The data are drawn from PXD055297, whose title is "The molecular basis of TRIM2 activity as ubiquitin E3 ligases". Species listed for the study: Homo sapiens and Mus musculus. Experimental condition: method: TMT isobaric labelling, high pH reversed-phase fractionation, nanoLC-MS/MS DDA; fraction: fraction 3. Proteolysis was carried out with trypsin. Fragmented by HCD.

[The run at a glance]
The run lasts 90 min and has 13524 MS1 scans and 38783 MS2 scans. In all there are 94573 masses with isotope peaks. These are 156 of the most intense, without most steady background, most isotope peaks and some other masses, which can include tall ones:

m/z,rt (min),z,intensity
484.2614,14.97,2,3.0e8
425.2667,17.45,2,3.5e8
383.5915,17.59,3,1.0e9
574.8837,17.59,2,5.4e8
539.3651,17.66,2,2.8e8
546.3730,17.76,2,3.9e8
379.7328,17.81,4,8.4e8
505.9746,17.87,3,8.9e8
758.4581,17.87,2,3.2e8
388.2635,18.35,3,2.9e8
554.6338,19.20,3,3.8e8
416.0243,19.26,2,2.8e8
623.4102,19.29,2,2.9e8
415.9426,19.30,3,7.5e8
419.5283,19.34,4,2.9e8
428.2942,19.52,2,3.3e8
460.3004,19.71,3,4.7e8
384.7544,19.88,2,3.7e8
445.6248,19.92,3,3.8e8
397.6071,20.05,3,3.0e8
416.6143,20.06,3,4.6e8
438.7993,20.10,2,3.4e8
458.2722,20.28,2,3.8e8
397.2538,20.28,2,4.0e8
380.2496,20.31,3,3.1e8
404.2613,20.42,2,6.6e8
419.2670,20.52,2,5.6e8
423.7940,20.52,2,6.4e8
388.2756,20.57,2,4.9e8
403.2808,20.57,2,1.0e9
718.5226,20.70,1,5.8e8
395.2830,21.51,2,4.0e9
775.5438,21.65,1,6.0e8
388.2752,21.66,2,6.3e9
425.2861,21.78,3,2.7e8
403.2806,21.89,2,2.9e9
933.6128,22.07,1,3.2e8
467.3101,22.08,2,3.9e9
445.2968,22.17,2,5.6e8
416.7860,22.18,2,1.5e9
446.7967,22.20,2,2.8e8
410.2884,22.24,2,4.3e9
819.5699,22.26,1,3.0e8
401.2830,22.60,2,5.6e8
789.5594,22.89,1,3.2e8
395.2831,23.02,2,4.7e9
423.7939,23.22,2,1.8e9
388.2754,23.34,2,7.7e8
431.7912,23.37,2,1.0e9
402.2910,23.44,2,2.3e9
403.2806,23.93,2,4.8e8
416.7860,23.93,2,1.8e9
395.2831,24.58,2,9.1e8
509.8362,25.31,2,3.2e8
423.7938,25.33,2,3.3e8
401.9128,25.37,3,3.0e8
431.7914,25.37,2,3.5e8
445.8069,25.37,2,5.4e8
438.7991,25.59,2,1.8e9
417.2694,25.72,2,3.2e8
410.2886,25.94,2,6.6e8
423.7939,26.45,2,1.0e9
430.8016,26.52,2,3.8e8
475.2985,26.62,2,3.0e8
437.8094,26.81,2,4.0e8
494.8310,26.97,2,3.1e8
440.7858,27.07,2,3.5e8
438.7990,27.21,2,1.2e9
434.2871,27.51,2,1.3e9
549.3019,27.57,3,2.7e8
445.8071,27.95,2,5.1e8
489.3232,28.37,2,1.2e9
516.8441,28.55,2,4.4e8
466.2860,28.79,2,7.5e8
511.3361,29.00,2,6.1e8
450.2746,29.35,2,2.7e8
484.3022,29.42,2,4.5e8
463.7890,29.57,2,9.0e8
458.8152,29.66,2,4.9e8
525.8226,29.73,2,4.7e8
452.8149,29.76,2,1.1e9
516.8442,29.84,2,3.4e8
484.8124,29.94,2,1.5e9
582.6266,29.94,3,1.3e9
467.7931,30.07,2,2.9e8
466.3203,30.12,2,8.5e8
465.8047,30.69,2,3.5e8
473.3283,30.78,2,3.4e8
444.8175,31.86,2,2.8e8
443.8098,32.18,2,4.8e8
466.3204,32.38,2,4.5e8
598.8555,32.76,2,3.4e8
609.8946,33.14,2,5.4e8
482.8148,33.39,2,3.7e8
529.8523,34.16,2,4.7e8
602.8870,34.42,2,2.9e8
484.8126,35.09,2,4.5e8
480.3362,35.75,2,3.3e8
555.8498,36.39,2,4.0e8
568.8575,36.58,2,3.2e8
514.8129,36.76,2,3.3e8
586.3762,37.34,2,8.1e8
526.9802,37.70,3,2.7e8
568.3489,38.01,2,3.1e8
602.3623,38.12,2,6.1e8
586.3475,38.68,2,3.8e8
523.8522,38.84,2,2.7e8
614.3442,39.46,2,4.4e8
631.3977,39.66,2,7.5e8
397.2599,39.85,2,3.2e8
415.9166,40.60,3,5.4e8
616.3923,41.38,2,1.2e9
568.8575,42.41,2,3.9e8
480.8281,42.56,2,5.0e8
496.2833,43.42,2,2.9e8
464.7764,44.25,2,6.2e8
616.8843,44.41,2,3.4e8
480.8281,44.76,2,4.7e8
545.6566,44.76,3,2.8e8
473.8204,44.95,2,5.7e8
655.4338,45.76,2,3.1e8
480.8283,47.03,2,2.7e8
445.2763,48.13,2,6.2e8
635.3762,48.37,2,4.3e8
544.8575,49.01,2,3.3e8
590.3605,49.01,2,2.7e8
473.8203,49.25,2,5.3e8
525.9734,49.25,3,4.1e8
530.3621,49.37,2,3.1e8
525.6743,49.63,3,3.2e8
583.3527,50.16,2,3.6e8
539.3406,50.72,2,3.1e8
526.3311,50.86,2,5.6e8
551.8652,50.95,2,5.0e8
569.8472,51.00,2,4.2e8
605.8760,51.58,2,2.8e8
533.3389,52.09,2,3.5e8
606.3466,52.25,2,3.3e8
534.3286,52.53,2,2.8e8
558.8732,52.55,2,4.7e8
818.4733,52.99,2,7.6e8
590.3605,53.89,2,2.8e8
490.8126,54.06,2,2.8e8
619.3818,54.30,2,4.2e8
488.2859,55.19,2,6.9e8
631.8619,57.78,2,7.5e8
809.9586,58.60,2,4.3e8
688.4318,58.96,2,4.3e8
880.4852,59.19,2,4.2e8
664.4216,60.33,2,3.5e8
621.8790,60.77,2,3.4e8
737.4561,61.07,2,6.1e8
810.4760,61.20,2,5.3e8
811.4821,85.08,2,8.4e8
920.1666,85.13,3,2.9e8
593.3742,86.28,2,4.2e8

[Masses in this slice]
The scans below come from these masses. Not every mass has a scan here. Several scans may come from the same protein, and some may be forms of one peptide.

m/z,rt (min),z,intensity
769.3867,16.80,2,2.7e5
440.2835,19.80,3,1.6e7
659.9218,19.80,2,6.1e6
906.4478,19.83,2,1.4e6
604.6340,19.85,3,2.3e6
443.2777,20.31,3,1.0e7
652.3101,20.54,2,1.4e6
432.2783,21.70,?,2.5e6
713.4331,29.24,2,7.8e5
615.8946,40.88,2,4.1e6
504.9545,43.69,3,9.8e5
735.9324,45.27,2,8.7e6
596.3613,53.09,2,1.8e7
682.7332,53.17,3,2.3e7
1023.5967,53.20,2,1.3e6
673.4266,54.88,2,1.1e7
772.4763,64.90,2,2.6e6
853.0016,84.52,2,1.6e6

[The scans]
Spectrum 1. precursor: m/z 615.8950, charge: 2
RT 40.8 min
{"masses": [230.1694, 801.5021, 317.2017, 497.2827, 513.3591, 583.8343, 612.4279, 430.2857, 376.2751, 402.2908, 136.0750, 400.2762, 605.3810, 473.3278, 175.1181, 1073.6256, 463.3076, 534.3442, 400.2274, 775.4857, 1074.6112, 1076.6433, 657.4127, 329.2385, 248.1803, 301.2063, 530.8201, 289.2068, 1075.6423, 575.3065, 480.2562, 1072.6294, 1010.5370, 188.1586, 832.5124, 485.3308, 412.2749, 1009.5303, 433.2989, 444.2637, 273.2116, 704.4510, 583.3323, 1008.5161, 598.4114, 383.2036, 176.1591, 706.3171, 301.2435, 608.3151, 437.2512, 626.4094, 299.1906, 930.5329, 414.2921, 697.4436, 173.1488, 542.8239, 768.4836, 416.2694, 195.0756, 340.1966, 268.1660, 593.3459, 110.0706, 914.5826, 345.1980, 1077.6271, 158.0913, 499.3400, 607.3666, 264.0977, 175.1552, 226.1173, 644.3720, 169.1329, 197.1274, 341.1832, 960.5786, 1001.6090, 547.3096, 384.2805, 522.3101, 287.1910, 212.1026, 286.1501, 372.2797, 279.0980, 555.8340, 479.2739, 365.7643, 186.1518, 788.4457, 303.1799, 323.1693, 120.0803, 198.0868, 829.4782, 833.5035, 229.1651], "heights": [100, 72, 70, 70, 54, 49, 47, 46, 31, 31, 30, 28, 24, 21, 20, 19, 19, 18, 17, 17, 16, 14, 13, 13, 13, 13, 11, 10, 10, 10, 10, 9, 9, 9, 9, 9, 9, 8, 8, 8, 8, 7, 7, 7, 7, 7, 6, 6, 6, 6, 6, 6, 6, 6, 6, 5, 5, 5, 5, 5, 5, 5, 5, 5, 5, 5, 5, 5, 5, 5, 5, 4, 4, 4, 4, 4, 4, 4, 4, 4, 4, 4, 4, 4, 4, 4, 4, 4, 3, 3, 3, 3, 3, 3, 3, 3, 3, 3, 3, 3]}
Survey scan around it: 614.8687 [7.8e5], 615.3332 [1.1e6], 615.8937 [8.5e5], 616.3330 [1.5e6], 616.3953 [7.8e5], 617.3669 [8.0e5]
Hits: {"[TMT6plex]-SIPVAASK[TMT6plex]": "99%"}
Peak assignments: 230.17 cleaved tag, 801.50 y6+, 317.20 b1+, 430.29 b2+, 376.28 y1+, 402.29 a2+, 605.38 y4+, 463.31 y2+, 534.34 y3+, 289.21 a1+, 412.27 b2-H2O+, 704.45 y5+, 598.41 a4+, 626.41 b4+, 697.44 b5+, 768.48 b6+, 268.17 internal-PVA, 914.58 y7+, 499.34 a3+

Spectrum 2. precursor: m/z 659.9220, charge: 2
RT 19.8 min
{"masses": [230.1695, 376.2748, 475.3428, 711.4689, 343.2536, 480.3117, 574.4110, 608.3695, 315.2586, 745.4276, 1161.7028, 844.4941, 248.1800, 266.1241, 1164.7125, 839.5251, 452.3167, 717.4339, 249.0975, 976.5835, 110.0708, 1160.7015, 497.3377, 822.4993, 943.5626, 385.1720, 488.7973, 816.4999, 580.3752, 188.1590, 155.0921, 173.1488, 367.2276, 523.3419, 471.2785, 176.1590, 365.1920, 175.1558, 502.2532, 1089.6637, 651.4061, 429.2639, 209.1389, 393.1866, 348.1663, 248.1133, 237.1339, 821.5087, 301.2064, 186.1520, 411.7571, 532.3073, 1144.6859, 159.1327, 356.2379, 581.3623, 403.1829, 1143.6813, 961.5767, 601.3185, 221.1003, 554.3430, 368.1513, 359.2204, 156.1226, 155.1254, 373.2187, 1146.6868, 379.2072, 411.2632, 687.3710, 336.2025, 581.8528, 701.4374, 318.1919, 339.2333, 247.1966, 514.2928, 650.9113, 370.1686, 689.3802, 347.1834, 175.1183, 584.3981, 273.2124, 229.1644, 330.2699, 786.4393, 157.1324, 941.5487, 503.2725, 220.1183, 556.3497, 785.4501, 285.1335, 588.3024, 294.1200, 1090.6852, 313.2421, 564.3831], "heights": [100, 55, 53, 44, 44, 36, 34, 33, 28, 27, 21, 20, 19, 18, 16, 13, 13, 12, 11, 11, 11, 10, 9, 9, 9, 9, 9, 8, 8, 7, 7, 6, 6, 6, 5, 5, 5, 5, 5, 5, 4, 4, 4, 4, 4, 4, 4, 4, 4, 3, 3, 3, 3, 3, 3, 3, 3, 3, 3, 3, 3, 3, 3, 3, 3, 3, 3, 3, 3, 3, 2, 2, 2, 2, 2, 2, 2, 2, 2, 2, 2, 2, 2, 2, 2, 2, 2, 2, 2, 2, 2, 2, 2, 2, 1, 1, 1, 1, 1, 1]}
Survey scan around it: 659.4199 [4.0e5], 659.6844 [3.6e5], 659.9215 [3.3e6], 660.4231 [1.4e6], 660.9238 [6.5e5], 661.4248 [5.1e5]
Hits: {"[TMT6plex]-LHQHVVK[TMT6plex]": "99%"}
Peak assignments: 230.17 cleaved tag, 376.27 y1+, 475.34 y2+, 711.47 y4+, 343.25 b1+, 480.31 b2+, 574.41 y3+, 608.37 b3+, 315.26 a1+, 745.43 b4+, 844.49 b5+, 266.12 internal-HQ, 839.53 y5+, 452.32 a2+, 717.43 a4+, 976.58 y6+, 110.07 imm(H), 822.50 y5-NH3+, 943.56 b6+, 488.80 y6++, 816.50 a5+, 580.38 a3+, 365.19 internal-QHV, 502.25 internal-HQHV, 651.41 precursor-NH3++, 209.14 internal-HV-CO, 237.13 internal-HV, 411.76 y5-NH3++, 356.24 y4++, 403.18 internal-HQH, 373.22 b4++, 336.20 internal-HVV, 650.91 precursor-H2O++

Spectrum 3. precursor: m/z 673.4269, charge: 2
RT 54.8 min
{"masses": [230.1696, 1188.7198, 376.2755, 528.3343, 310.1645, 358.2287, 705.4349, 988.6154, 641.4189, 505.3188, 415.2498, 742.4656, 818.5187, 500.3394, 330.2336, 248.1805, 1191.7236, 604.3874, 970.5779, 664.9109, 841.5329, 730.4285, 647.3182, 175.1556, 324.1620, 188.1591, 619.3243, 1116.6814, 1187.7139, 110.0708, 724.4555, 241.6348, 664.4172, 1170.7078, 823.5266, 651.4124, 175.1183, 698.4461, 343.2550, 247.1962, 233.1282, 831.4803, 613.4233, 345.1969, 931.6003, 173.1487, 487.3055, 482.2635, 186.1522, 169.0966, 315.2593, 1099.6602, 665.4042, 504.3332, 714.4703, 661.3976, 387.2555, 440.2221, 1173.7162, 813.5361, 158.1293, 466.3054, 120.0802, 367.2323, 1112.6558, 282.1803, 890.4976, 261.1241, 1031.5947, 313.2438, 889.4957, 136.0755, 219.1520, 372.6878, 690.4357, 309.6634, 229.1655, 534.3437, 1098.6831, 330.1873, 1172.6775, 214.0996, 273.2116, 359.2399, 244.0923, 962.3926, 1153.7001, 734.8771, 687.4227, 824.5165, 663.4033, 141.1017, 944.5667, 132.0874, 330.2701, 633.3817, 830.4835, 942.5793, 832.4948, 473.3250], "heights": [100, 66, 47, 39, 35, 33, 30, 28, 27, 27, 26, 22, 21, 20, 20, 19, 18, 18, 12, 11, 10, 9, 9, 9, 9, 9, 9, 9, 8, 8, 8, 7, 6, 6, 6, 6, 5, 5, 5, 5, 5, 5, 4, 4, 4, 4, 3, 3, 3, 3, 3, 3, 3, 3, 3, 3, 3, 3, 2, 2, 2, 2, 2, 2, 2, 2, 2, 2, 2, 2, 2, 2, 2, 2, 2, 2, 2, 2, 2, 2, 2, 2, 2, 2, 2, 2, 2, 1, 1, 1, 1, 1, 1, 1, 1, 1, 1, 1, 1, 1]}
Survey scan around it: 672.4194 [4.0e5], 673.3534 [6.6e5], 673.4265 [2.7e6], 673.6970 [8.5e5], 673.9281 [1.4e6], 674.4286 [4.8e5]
Hits: {"[TMT6plex]-QGLLSLQ[Deamidated]K[TMT6plex]": "99%"}
Peak assignments: 230.17 cleaved tag, 376.28 y1+, 528.33 b3+, 358.23 b1+, 705.43 y4+, 988.62 y7+, 641.42 b4+, 505.32 y2+, 415.25 b2+, 818.52 y5+, 500.34 a3+, 330.23 a1+, 970.58 b7+, 664.91 precursor-NH3++, 841.53 b6+, 664.42 precursor-H2O++, 823.53 b6-H2O+, 613.42 a4+, 931.60 y6+, 487.31 y2-H2O+, 387.26 a2+, 813.54 a6+, 466.31 y6++, 687.42 y4-H2O+, 942.58 a7+

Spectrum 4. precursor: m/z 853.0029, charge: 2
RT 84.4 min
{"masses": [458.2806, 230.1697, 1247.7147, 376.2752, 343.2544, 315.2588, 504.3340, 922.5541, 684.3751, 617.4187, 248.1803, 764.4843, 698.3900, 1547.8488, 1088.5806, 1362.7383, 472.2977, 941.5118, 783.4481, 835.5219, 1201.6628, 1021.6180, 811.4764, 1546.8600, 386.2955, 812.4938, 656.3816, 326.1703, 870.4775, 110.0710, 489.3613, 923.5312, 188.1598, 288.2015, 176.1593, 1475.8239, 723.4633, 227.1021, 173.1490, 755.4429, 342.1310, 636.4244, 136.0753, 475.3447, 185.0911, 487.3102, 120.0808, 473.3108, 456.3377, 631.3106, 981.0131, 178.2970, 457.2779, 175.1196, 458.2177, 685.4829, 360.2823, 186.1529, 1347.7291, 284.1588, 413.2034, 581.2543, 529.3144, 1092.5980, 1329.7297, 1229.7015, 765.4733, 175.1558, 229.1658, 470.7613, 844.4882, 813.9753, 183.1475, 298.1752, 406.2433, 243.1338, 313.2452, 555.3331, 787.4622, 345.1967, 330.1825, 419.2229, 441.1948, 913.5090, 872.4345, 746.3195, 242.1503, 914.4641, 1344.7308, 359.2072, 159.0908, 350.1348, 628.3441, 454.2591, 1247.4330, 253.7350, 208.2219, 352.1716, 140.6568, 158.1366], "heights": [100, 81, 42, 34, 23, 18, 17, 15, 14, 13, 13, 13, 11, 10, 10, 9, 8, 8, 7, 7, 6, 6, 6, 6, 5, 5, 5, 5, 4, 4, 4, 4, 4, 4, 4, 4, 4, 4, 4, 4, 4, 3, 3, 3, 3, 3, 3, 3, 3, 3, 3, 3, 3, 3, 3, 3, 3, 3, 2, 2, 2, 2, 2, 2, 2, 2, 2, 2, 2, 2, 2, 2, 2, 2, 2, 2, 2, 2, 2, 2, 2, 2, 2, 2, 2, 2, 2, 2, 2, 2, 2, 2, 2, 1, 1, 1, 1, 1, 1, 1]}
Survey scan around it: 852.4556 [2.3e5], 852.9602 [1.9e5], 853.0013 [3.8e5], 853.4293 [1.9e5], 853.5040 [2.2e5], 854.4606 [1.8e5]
Hits: {"[TMT6plex]-IDPEVSAFLQK[TMT6plex]": "99%"}
Peak assignments: 458.28 b2+, 230.17 cleaved tag, 1247.71 y9+, 376.28 y1+, 343.25 b1+, 315.26 a1+, 504.33 y2+, 922.55 y6+, 684.38 b4+, 617.42 y3+, 764.48 y4+, 1088.58 b8+, 1362.74 y10+, 941.51 b7+, 783.45 b5+, 835.52 y5+, 1201.66 b9+, 1021.62 y7+, 656.38 a4+, 326.17 internal-PEV, 870.48 b6+, 227.10 internal-PE, 342.13 internal-DPE, 487.31 y2-NH3+, 120.08 imm(F), 631.31 internal-PEVSAF, 413.20 internal-PEVS, 1329.73 b10+, 1229.70 y9-H2O+, 844.49 precursor-NH3++, 555.33 b3+, 441.19 internal-DPEV, 242.15 internal-LQ, 1344.73 y10-H2O+

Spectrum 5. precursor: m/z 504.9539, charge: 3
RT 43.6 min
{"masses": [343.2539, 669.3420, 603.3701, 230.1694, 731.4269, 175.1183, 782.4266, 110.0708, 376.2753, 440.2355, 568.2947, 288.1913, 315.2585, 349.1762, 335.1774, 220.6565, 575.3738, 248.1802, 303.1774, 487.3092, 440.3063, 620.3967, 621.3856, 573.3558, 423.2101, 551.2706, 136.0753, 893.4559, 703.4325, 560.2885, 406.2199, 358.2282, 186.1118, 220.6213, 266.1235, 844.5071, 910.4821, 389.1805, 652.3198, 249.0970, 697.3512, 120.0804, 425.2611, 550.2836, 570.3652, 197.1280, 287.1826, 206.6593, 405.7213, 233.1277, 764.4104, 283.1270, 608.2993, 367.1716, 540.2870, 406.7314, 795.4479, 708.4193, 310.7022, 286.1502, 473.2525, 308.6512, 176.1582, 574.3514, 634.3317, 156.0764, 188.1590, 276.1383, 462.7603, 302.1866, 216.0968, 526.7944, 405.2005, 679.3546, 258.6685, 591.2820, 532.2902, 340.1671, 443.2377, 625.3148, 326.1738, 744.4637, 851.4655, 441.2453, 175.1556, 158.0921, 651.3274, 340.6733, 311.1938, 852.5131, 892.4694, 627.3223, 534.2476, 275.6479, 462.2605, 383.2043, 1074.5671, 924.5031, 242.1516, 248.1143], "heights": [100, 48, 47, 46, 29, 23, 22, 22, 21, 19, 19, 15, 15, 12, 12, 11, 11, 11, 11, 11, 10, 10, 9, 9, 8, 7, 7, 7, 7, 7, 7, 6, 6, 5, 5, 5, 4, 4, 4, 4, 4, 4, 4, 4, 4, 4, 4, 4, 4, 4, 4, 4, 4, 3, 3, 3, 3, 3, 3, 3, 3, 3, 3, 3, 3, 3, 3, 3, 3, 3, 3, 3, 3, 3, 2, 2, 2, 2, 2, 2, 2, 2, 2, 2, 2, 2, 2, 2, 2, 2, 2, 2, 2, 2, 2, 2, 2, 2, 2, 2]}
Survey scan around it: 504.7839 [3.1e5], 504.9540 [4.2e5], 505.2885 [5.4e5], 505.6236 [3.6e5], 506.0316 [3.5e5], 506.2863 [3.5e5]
Hits: {"[TMT6plex]-LPYQLTQHQR": "99%"}
Peak assignments: 343.25 b1+, 669.34 y5+, 603.37 b3+, 230.17 cleaved tag, 731.43 b4+, 175.12 y1+, 782.43 y6+, 110.07 imm(H), 440.24 y3+, 568.29 y4+, 315.26 a1+, 335.18 y5++, 575.37 a3+, 303.18 y2+, 440.31 b2+, 423.21 y3-NH3+, 551.27 y4-NH3+, 136.08 imm(Y), 893.46 y7-NH3+, 703.43 a4+, 220.62 y3++, 266.12 internal-QH, 844.51 b5+, 910.48 y7+, 389.18 internal-PYQ, 652.32 y5-NH3+, 550.28 y4-H2O+, 764.41 y6-H2O+, 367.17 internal-TQH, 286.15 y2-NH3+, 276.14 y4-NH3++, 158.09 y1-NH3+, 651.33 y5-H2O+, 892.47 y7-H2O+, 383.20 y6-NH3++, 242.15 internal-QL

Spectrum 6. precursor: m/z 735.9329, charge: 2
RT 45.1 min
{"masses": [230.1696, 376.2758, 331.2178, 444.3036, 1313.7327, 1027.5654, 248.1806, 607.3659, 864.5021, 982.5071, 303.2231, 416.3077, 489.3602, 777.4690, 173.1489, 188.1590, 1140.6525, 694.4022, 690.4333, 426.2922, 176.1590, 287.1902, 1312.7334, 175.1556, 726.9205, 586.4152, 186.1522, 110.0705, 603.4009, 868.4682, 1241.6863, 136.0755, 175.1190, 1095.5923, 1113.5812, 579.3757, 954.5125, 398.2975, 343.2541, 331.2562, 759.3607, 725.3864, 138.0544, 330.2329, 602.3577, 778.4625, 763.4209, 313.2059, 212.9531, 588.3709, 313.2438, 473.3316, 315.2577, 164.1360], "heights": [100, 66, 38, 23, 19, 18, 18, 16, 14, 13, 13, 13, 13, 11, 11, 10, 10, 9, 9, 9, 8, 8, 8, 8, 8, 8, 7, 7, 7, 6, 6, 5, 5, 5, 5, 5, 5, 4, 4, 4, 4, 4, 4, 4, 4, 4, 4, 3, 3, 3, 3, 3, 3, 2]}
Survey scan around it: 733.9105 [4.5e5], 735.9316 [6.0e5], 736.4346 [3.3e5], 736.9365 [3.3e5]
Hits: {"[TMT6plex]-TIYSSSNLK[TMT6plex]": "99%"}
Peak assignments: 230.17 cleaved tag, 376.28 y1+, 331.22 b1+, 444.30 b2+, 1027.57 y7+, 607.37 b3+, 864.50 y6+, 982.51 b7+, 303.22 a1+, 416.31 a2+, 489.36 y2+, 777.47 y5+, 1140.65 y8+, 694.40 b4+, 690.43 y4+, 426.29 b2-H2O+, 726.92 precursor-H2O++, 603.40 y3+, 868.47 b6+, 136.08 imm(Y), 1095.59 b8+, 579.38 a3+, 954.51 a7+, 763.42 b5-H2O+

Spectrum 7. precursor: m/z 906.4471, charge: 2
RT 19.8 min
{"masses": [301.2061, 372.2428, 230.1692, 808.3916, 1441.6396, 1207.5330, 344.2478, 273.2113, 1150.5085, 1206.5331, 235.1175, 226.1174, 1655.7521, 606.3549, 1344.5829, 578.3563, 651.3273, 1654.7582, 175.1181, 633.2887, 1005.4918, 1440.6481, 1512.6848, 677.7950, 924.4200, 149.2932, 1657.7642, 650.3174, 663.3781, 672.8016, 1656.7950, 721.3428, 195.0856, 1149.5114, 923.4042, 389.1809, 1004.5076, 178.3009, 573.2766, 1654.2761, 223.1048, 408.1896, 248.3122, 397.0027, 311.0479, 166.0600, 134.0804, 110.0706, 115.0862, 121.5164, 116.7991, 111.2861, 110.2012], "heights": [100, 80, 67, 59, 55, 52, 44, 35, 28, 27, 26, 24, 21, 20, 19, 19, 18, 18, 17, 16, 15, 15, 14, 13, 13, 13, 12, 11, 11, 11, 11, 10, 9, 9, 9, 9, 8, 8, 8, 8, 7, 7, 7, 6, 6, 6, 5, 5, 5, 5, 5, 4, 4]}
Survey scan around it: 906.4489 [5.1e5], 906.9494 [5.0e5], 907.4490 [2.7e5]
Hits: {"[TMT6plex]-AAPHGPEDSAPQYSR": "99%"}
Peak assignments: 301.21 b1+, 372.24 b2+, 230.17 cleaved tag, 808.39 y7+, 344.25 a2+, 273.21 a1+, 1206.53 y11+, 235.12 internal-PH, 226.12 internal-PQ, 606.35 b4+, 578.36 a4+, 175.12 y1+, 1440.65 y13+, 650.32 y5+, 663.38 b5+, 195.09 internal-HG, 1149.51 y10+, 389.18 internal-PQY, 408.19 y3-NH3+, 110.07 imm(H)

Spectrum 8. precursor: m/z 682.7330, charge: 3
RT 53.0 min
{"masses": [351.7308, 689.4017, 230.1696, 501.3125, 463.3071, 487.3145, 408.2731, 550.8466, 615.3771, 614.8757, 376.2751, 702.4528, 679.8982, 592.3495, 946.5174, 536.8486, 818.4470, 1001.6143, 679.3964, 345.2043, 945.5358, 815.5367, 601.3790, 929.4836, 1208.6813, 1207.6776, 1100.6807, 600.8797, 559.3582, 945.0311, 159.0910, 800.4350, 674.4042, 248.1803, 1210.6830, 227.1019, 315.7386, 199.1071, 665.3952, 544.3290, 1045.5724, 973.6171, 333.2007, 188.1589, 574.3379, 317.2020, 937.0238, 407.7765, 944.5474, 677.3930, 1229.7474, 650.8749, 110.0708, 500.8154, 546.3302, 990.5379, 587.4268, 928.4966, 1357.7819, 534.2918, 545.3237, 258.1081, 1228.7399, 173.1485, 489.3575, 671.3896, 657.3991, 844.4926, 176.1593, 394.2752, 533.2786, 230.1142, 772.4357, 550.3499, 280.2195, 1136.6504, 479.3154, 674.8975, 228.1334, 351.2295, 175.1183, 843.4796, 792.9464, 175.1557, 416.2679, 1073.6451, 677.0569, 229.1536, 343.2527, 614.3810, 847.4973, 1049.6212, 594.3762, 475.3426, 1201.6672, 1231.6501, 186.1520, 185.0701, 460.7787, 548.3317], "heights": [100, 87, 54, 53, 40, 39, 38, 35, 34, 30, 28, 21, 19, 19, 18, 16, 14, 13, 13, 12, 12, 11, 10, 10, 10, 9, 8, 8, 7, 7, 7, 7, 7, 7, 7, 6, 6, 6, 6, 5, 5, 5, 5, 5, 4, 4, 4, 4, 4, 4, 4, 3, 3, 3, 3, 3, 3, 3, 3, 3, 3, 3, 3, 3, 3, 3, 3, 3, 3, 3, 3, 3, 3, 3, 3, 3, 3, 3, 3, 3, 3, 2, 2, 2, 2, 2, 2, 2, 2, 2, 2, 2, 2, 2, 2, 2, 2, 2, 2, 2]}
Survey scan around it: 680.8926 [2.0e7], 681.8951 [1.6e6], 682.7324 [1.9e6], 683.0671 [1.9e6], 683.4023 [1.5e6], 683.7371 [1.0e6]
Hits: {"[TMT6plex]-K[TMT6plex]DIWVQEPESK[TMT6plex]": "99%"}
Peak assignments: 351.73 b2++, 689.40 y4+, 230.17 cleaved tag, 501.31 b4++, 463.31 y2+, 408.27 b3++, 550.85 b5++, 615.38 b6++ iso1, 614.88 b6++, 376.28 y1+, 702.45 b2+, 679.90 b7++ iso1, 592.35 y3+, 818.45 y5+, 1001.61 b4+, 679.40 b7++, 345.20 y4++, 815.54 b3+, 929.48 y6-NH3+, 1100.68 b5+, 159.09 imm(W), 800.44 y5-H2O+, 227.10 internal-EP, 199.11 internal-EP-CO, 1045.57 y7+, 973.62 a4+, 574.34 y3-H2O+, 677.39 precursor-NH3+++ iso1, 1229.75 b6+ iso1, 587.43 b1+, 928.50 y6-H2O+, 1357.78 b7+, 258.11 internal-QE, 1228.74 b6+, 671.39 y4-H2O+, 230.11 internal-QE-CO, 228.13 internal-VQ, 677.06 precursor-NH3+++, 1231.65 y8+

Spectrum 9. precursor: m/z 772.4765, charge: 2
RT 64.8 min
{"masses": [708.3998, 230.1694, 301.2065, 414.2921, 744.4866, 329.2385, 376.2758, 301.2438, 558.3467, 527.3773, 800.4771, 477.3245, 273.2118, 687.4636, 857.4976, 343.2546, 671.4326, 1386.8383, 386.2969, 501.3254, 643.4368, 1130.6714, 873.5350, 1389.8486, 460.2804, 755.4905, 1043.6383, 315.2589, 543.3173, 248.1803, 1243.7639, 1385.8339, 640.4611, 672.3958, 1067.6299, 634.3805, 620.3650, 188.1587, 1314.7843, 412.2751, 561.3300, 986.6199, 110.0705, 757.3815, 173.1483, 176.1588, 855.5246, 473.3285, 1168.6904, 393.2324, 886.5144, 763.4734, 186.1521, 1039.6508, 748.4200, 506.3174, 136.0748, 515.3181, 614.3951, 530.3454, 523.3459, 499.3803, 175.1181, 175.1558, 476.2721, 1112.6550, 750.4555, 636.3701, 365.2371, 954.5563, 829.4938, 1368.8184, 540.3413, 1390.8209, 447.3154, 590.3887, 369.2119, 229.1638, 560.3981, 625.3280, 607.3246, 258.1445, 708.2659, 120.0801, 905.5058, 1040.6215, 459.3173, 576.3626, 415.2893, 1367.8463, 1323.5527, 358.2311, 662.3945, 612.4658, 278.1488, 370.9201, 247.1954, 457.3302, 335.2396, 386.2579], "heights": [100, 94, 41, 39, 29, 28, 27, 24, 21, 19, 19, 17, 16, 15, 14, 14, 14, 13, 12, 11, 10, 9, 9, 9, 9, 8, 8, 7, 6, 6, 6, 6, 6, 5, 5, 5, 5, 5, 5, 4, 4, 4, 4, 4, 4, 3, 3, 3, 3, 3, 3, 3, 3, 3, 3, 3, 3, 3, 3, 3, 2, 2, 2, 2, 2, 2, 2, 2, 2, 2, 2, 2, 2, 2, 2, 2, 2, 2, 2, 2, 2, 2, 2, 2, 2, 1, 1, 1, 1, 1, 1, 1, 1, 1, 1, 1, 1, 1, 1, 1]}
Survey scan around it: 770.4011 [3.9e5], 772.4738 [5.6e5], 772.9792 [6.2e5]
Hits: {"[TMT6plex]-AISGLEGPLTK[TMT6plex]": "99%"}
Peak assignments: 230.17 cleaved tag, 301.21 b1+, 414.29 b2+, 744.49 y5+, 376.28 y1+, 558.35 b4+, 800.48 b6+, 477.32 y2+, 273.21 a1+, 687.46 y4+, 857.50 b7+, 671.43 b5+, 386.30 a2+, 501.33 b3+, 643.44 a5+, 1130.67 y9+, 873.54 y6+, 1043.64 y8+, 1243.76 y10+, 1067.63 b9+, 986.62 y7+, 855.52 y6-H2O+, 473.33 a3+, 1168.69 b10+, 763.47 precursor-H2O++, 1112.66 y9-H2O+, 954.56 b8+, 540.34 b4-H2O+, 258.14 internal-ISG, 459.32 y2-H2O+

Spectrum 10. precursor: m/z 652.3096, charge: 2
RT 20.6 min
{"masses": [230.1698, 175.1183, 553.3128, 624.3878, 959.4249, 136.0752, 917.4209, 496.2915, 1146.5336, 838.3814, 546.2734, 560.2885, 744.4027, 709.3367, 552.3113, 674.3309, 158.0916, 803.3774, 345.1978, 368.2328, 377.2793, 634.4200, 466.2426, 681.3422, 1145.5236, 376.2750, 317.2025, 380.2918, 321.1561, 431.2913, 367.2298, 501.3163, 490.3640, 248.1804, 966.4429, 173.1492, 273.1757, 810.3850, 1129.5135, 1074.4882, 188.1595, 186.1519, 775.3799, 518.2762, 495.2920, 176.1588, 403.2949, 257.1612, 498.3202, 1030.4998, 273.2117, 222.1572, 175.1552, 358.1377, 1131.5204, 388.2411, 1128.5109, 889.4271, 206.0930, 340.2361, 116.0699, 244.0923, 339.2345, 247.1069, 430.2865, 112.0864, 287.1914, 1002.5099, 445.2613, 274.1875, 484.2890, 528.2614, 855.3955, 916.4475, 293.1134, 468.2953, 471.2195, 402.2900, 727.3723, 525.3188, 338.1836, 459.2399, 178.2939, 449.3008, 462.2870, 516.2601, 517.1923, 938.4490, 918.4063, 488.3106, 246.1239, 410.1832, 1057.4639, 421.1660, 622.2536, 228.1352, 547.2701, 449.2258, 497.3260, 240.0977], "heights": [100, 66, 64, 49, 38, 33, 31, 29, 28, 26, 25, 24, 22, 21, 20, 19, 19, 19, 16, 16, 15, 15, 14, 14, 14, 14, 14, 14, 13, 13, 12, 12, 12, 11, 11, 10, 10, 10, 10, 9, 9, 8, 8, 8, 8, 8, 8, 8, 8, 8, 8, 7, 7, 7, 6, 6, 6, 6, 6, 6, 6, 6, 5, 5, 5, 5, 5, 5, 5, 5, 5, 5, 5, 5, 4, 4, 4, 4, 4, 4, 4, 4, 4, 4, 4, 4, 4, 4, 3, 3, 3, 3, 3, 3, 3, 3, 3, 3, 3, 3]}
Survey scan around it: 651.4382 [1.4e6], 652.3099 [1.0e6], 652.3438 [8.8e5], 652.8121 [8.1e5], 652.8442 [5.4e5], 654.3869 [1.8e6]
Hits: {"[TMT6plex]-DGGSYEQYR": "99%"}
Peak assignments: 230.17 cleaved tag, 175.12 y1+, 959.42 y8+, 136.08 imm(Y), 838.38 b6+, 546.27 b4+, 709.34 b5+, 158.09 y1-NH3+, 345.20 b1+, 466.24 y3+, 681.34 a5+, 317.20 a1+, 321.16 y2-NH3+, 966.44 b7+, 810.39 a6+, 1129.51 b8+, 518.28 a4+, 112.09 imm(R-NH3), 528.26 b4-H2O+, 338.18 y2+, 459.24 b3+, 938.45 a7+

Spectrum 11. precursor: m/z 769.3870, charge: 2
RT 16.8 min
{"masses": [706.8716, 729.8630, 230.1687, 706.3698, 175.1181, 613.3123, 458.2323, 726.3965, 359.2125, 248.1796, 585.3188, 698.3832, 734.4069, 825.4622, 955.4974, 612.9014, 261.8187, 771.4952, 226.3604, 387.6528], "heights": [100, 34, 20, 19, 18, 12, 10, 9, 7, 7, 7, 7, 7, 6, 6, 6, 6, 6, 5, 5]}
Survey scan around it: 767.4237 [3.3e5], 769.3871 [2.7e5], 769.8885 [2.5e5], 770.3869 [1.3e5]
Hits: no reliable match

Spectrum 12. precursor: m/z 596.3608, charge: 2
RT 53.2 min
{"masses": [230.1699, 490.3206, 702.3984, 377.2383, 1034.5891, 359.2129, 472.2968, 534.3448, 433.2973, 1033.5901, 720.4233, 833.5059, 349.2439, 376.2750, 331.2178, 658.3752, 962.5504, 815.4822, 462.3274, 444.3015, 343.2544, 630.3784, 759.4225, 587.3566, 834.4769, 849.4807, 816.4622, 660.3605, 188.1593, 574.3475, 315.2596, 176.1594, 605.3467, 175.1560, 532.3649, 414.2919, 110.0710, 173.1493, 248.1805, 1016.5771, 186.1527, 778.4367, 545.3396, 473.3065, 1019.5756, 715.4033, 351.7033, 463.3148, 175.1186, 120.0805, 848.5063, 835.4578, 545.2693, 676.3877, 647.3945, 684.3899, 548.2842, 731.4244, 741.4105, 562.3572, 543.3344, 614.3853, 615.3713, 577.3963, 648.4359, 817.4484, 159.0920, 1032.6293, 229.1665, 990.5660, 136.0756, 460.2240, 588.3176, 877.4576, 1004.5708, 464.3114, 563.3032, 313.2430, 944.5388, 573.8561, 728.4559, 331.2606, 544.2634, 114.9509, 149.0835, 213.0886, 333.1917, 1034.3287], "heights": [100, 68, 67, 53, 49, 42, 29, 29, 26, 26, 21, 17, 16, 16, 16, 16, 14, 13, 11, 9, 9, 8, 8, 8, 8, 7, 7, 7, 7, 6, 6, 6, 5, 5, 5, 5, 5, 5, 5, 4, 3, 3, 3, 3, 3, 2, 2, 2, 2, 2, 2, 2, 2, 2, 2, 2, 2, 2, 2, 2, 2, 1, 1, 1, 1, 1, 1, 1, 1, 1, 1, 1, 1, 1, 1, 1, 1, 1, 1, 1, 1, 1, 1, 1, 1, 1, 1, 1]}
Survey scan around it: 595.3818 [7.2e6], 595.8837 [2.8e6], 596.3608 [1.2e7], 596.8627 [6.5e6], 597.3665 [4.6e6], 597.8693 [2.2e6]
Hits: {"[TMT6plex]-FLPDGGK[TMT6plex]": "95%"}
Peak assignments: 230.17 cleaved tag, 490.32 b2+, 702.40 b4+, 377.24 b1+, 433.30 y2+, 349.24 a1+, 376.28 y1+, 815.48 y6+, 462.33 a2+, 759.42 b5+, 587.36 precursor-H2O++, 605.35 y4+, 351.70 y5++, 120.08 imm(F), 684.39 b4-H2O+, 731.42 a5+, 741.41 b5-H2O+, 588.32 y4-NH3+

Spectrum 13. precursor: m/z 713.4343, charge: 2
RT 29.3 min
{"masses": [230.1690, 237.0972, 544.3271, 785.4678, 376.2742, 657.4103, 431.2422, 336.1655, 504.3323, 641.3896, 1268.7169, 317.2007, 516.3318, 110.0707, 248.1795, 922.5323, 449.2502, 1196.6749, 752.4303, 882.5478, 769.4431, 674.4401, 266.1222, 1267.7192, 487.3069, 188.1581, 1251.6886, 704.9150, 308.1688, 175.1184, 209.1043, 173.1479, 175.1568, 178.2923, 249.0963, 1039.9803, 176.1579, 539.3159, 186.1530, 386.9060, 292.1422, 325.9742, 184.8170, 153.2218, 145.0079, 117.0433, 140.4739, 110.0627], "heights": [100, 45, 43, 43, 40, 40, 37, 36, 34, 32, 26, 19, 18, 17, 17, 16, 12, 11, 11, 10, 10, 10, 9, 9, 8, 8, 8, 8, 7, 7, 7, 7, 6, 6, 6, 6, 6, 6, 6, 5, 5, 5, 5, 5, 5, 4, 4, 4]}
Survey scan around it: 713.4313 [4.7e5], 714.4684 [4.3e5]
Hits: {"[TMT6plex]-SNLLQHQK[TMT6plex]": "65%", "[TMT6plex]-SNLIQHQK[TMT6plex]": "30%"}
These differ only by I and L, which have the same mass.
Peak assignments under the best match: 230.17 cleaved tag, 544.33 b3+, 785.47 b5+, 376.27 y1+, 657.41 b4+, 431.24 b2+, 504.33 y2+, 641.39 y3+, 317.20 b1+, 516.33 a3+, 110.07 imm(H), 922.53 b6+, 769.44 y4+, 266.12 internal-QH, 487.31 y2-NH3+, 704.92 precursor-NH3++

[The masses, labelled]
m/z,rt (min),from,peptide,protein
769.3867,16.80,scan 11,unknown,-
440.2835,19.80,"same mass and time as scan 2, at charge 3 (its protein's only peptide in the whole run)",[TMT6plex]-LHQHVVK[TMT6plex],Pip4p2 (rests on one peptide)
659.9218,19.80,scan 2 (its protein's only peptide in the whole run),[TMT6plex]-LHQHVVK[TMT6plex],Pip4p2 (rests on one peptide)
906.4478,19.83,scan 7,[TMT6plex]-AAPHGPEDSAPQYSR,Sulf2
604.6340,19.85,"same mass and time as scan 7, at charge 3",[TMT6plex]-AAPHGPEDSAPQYSR,Sulf2
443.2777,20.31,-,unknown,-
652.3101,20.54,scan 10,[TMT6plex]-DGGSYEQYR,Sulf2
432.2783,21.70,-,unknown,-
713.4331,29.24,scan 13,[TMT6plex]-SNLLQHQK[TMT6plex] (I or L uncertain),Zfp60 (or a close relative)
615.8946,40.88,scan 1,[TMT6plex]-SIPVAASK[TMT6plex],Tubgcp2
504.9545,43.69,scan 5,[TMT6plex]-LPYQLTQHQR,Zfp60
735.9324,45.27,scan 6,[TMT6plex]-TIYSSSNLK[TMT6plex],Rbm27
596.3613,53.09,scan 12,[TMT6plex]-FLPDGGK[TMT6plex],Drosha
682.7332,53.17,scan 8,[TMT6plex]-K[TMT6plex]DIWVQEPESK[TMT6plex],Maoa
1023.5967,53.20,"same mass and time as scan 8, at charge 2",[TMT6plex]-K[TMT6plex]DIWVQEPESK[TMT6plex],Maoa
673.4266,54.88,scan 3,[TMT6plex]-QGLLSLQ[Deamidated]K[TMT6plex],Tubgcp2
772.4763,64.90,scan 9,[TMT6plex]-AISGLEGPLTK[TMT6plex],Rbm27
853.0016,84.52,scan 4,[TMT6plex]-IDPEVSAFLQK[TMT6plex],Pmm1

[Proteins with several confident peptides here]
- Scans 1 and 3: 2 peptides of Gamma-tubulin complex component 2 (Tubgcp2, Q921G8). These scans cover residues 121-128 and 316-323 of its 905 residues.
- Scans 5 and 13: 2 peptides of Zinc finger protein 60 (Zfp60, P16374). These scans cover residues 301-308 and 607-616 of its 707 residues. 1 of the peptides could also come from a close relative.
- Scans 6 and 9: 2 peptides of RNA-binding protein 27 (Rbm27, Q5SFM8). These scans cover residues 564-574 and 788-796 of its 1060 residues.
- Scans 7 and 10: 2 peptides of Extracellular sulfatase Sulf-2 (Sulf2, Q8CFG0). These scans cover residues 223-237 and 840-848 of its 875 residues.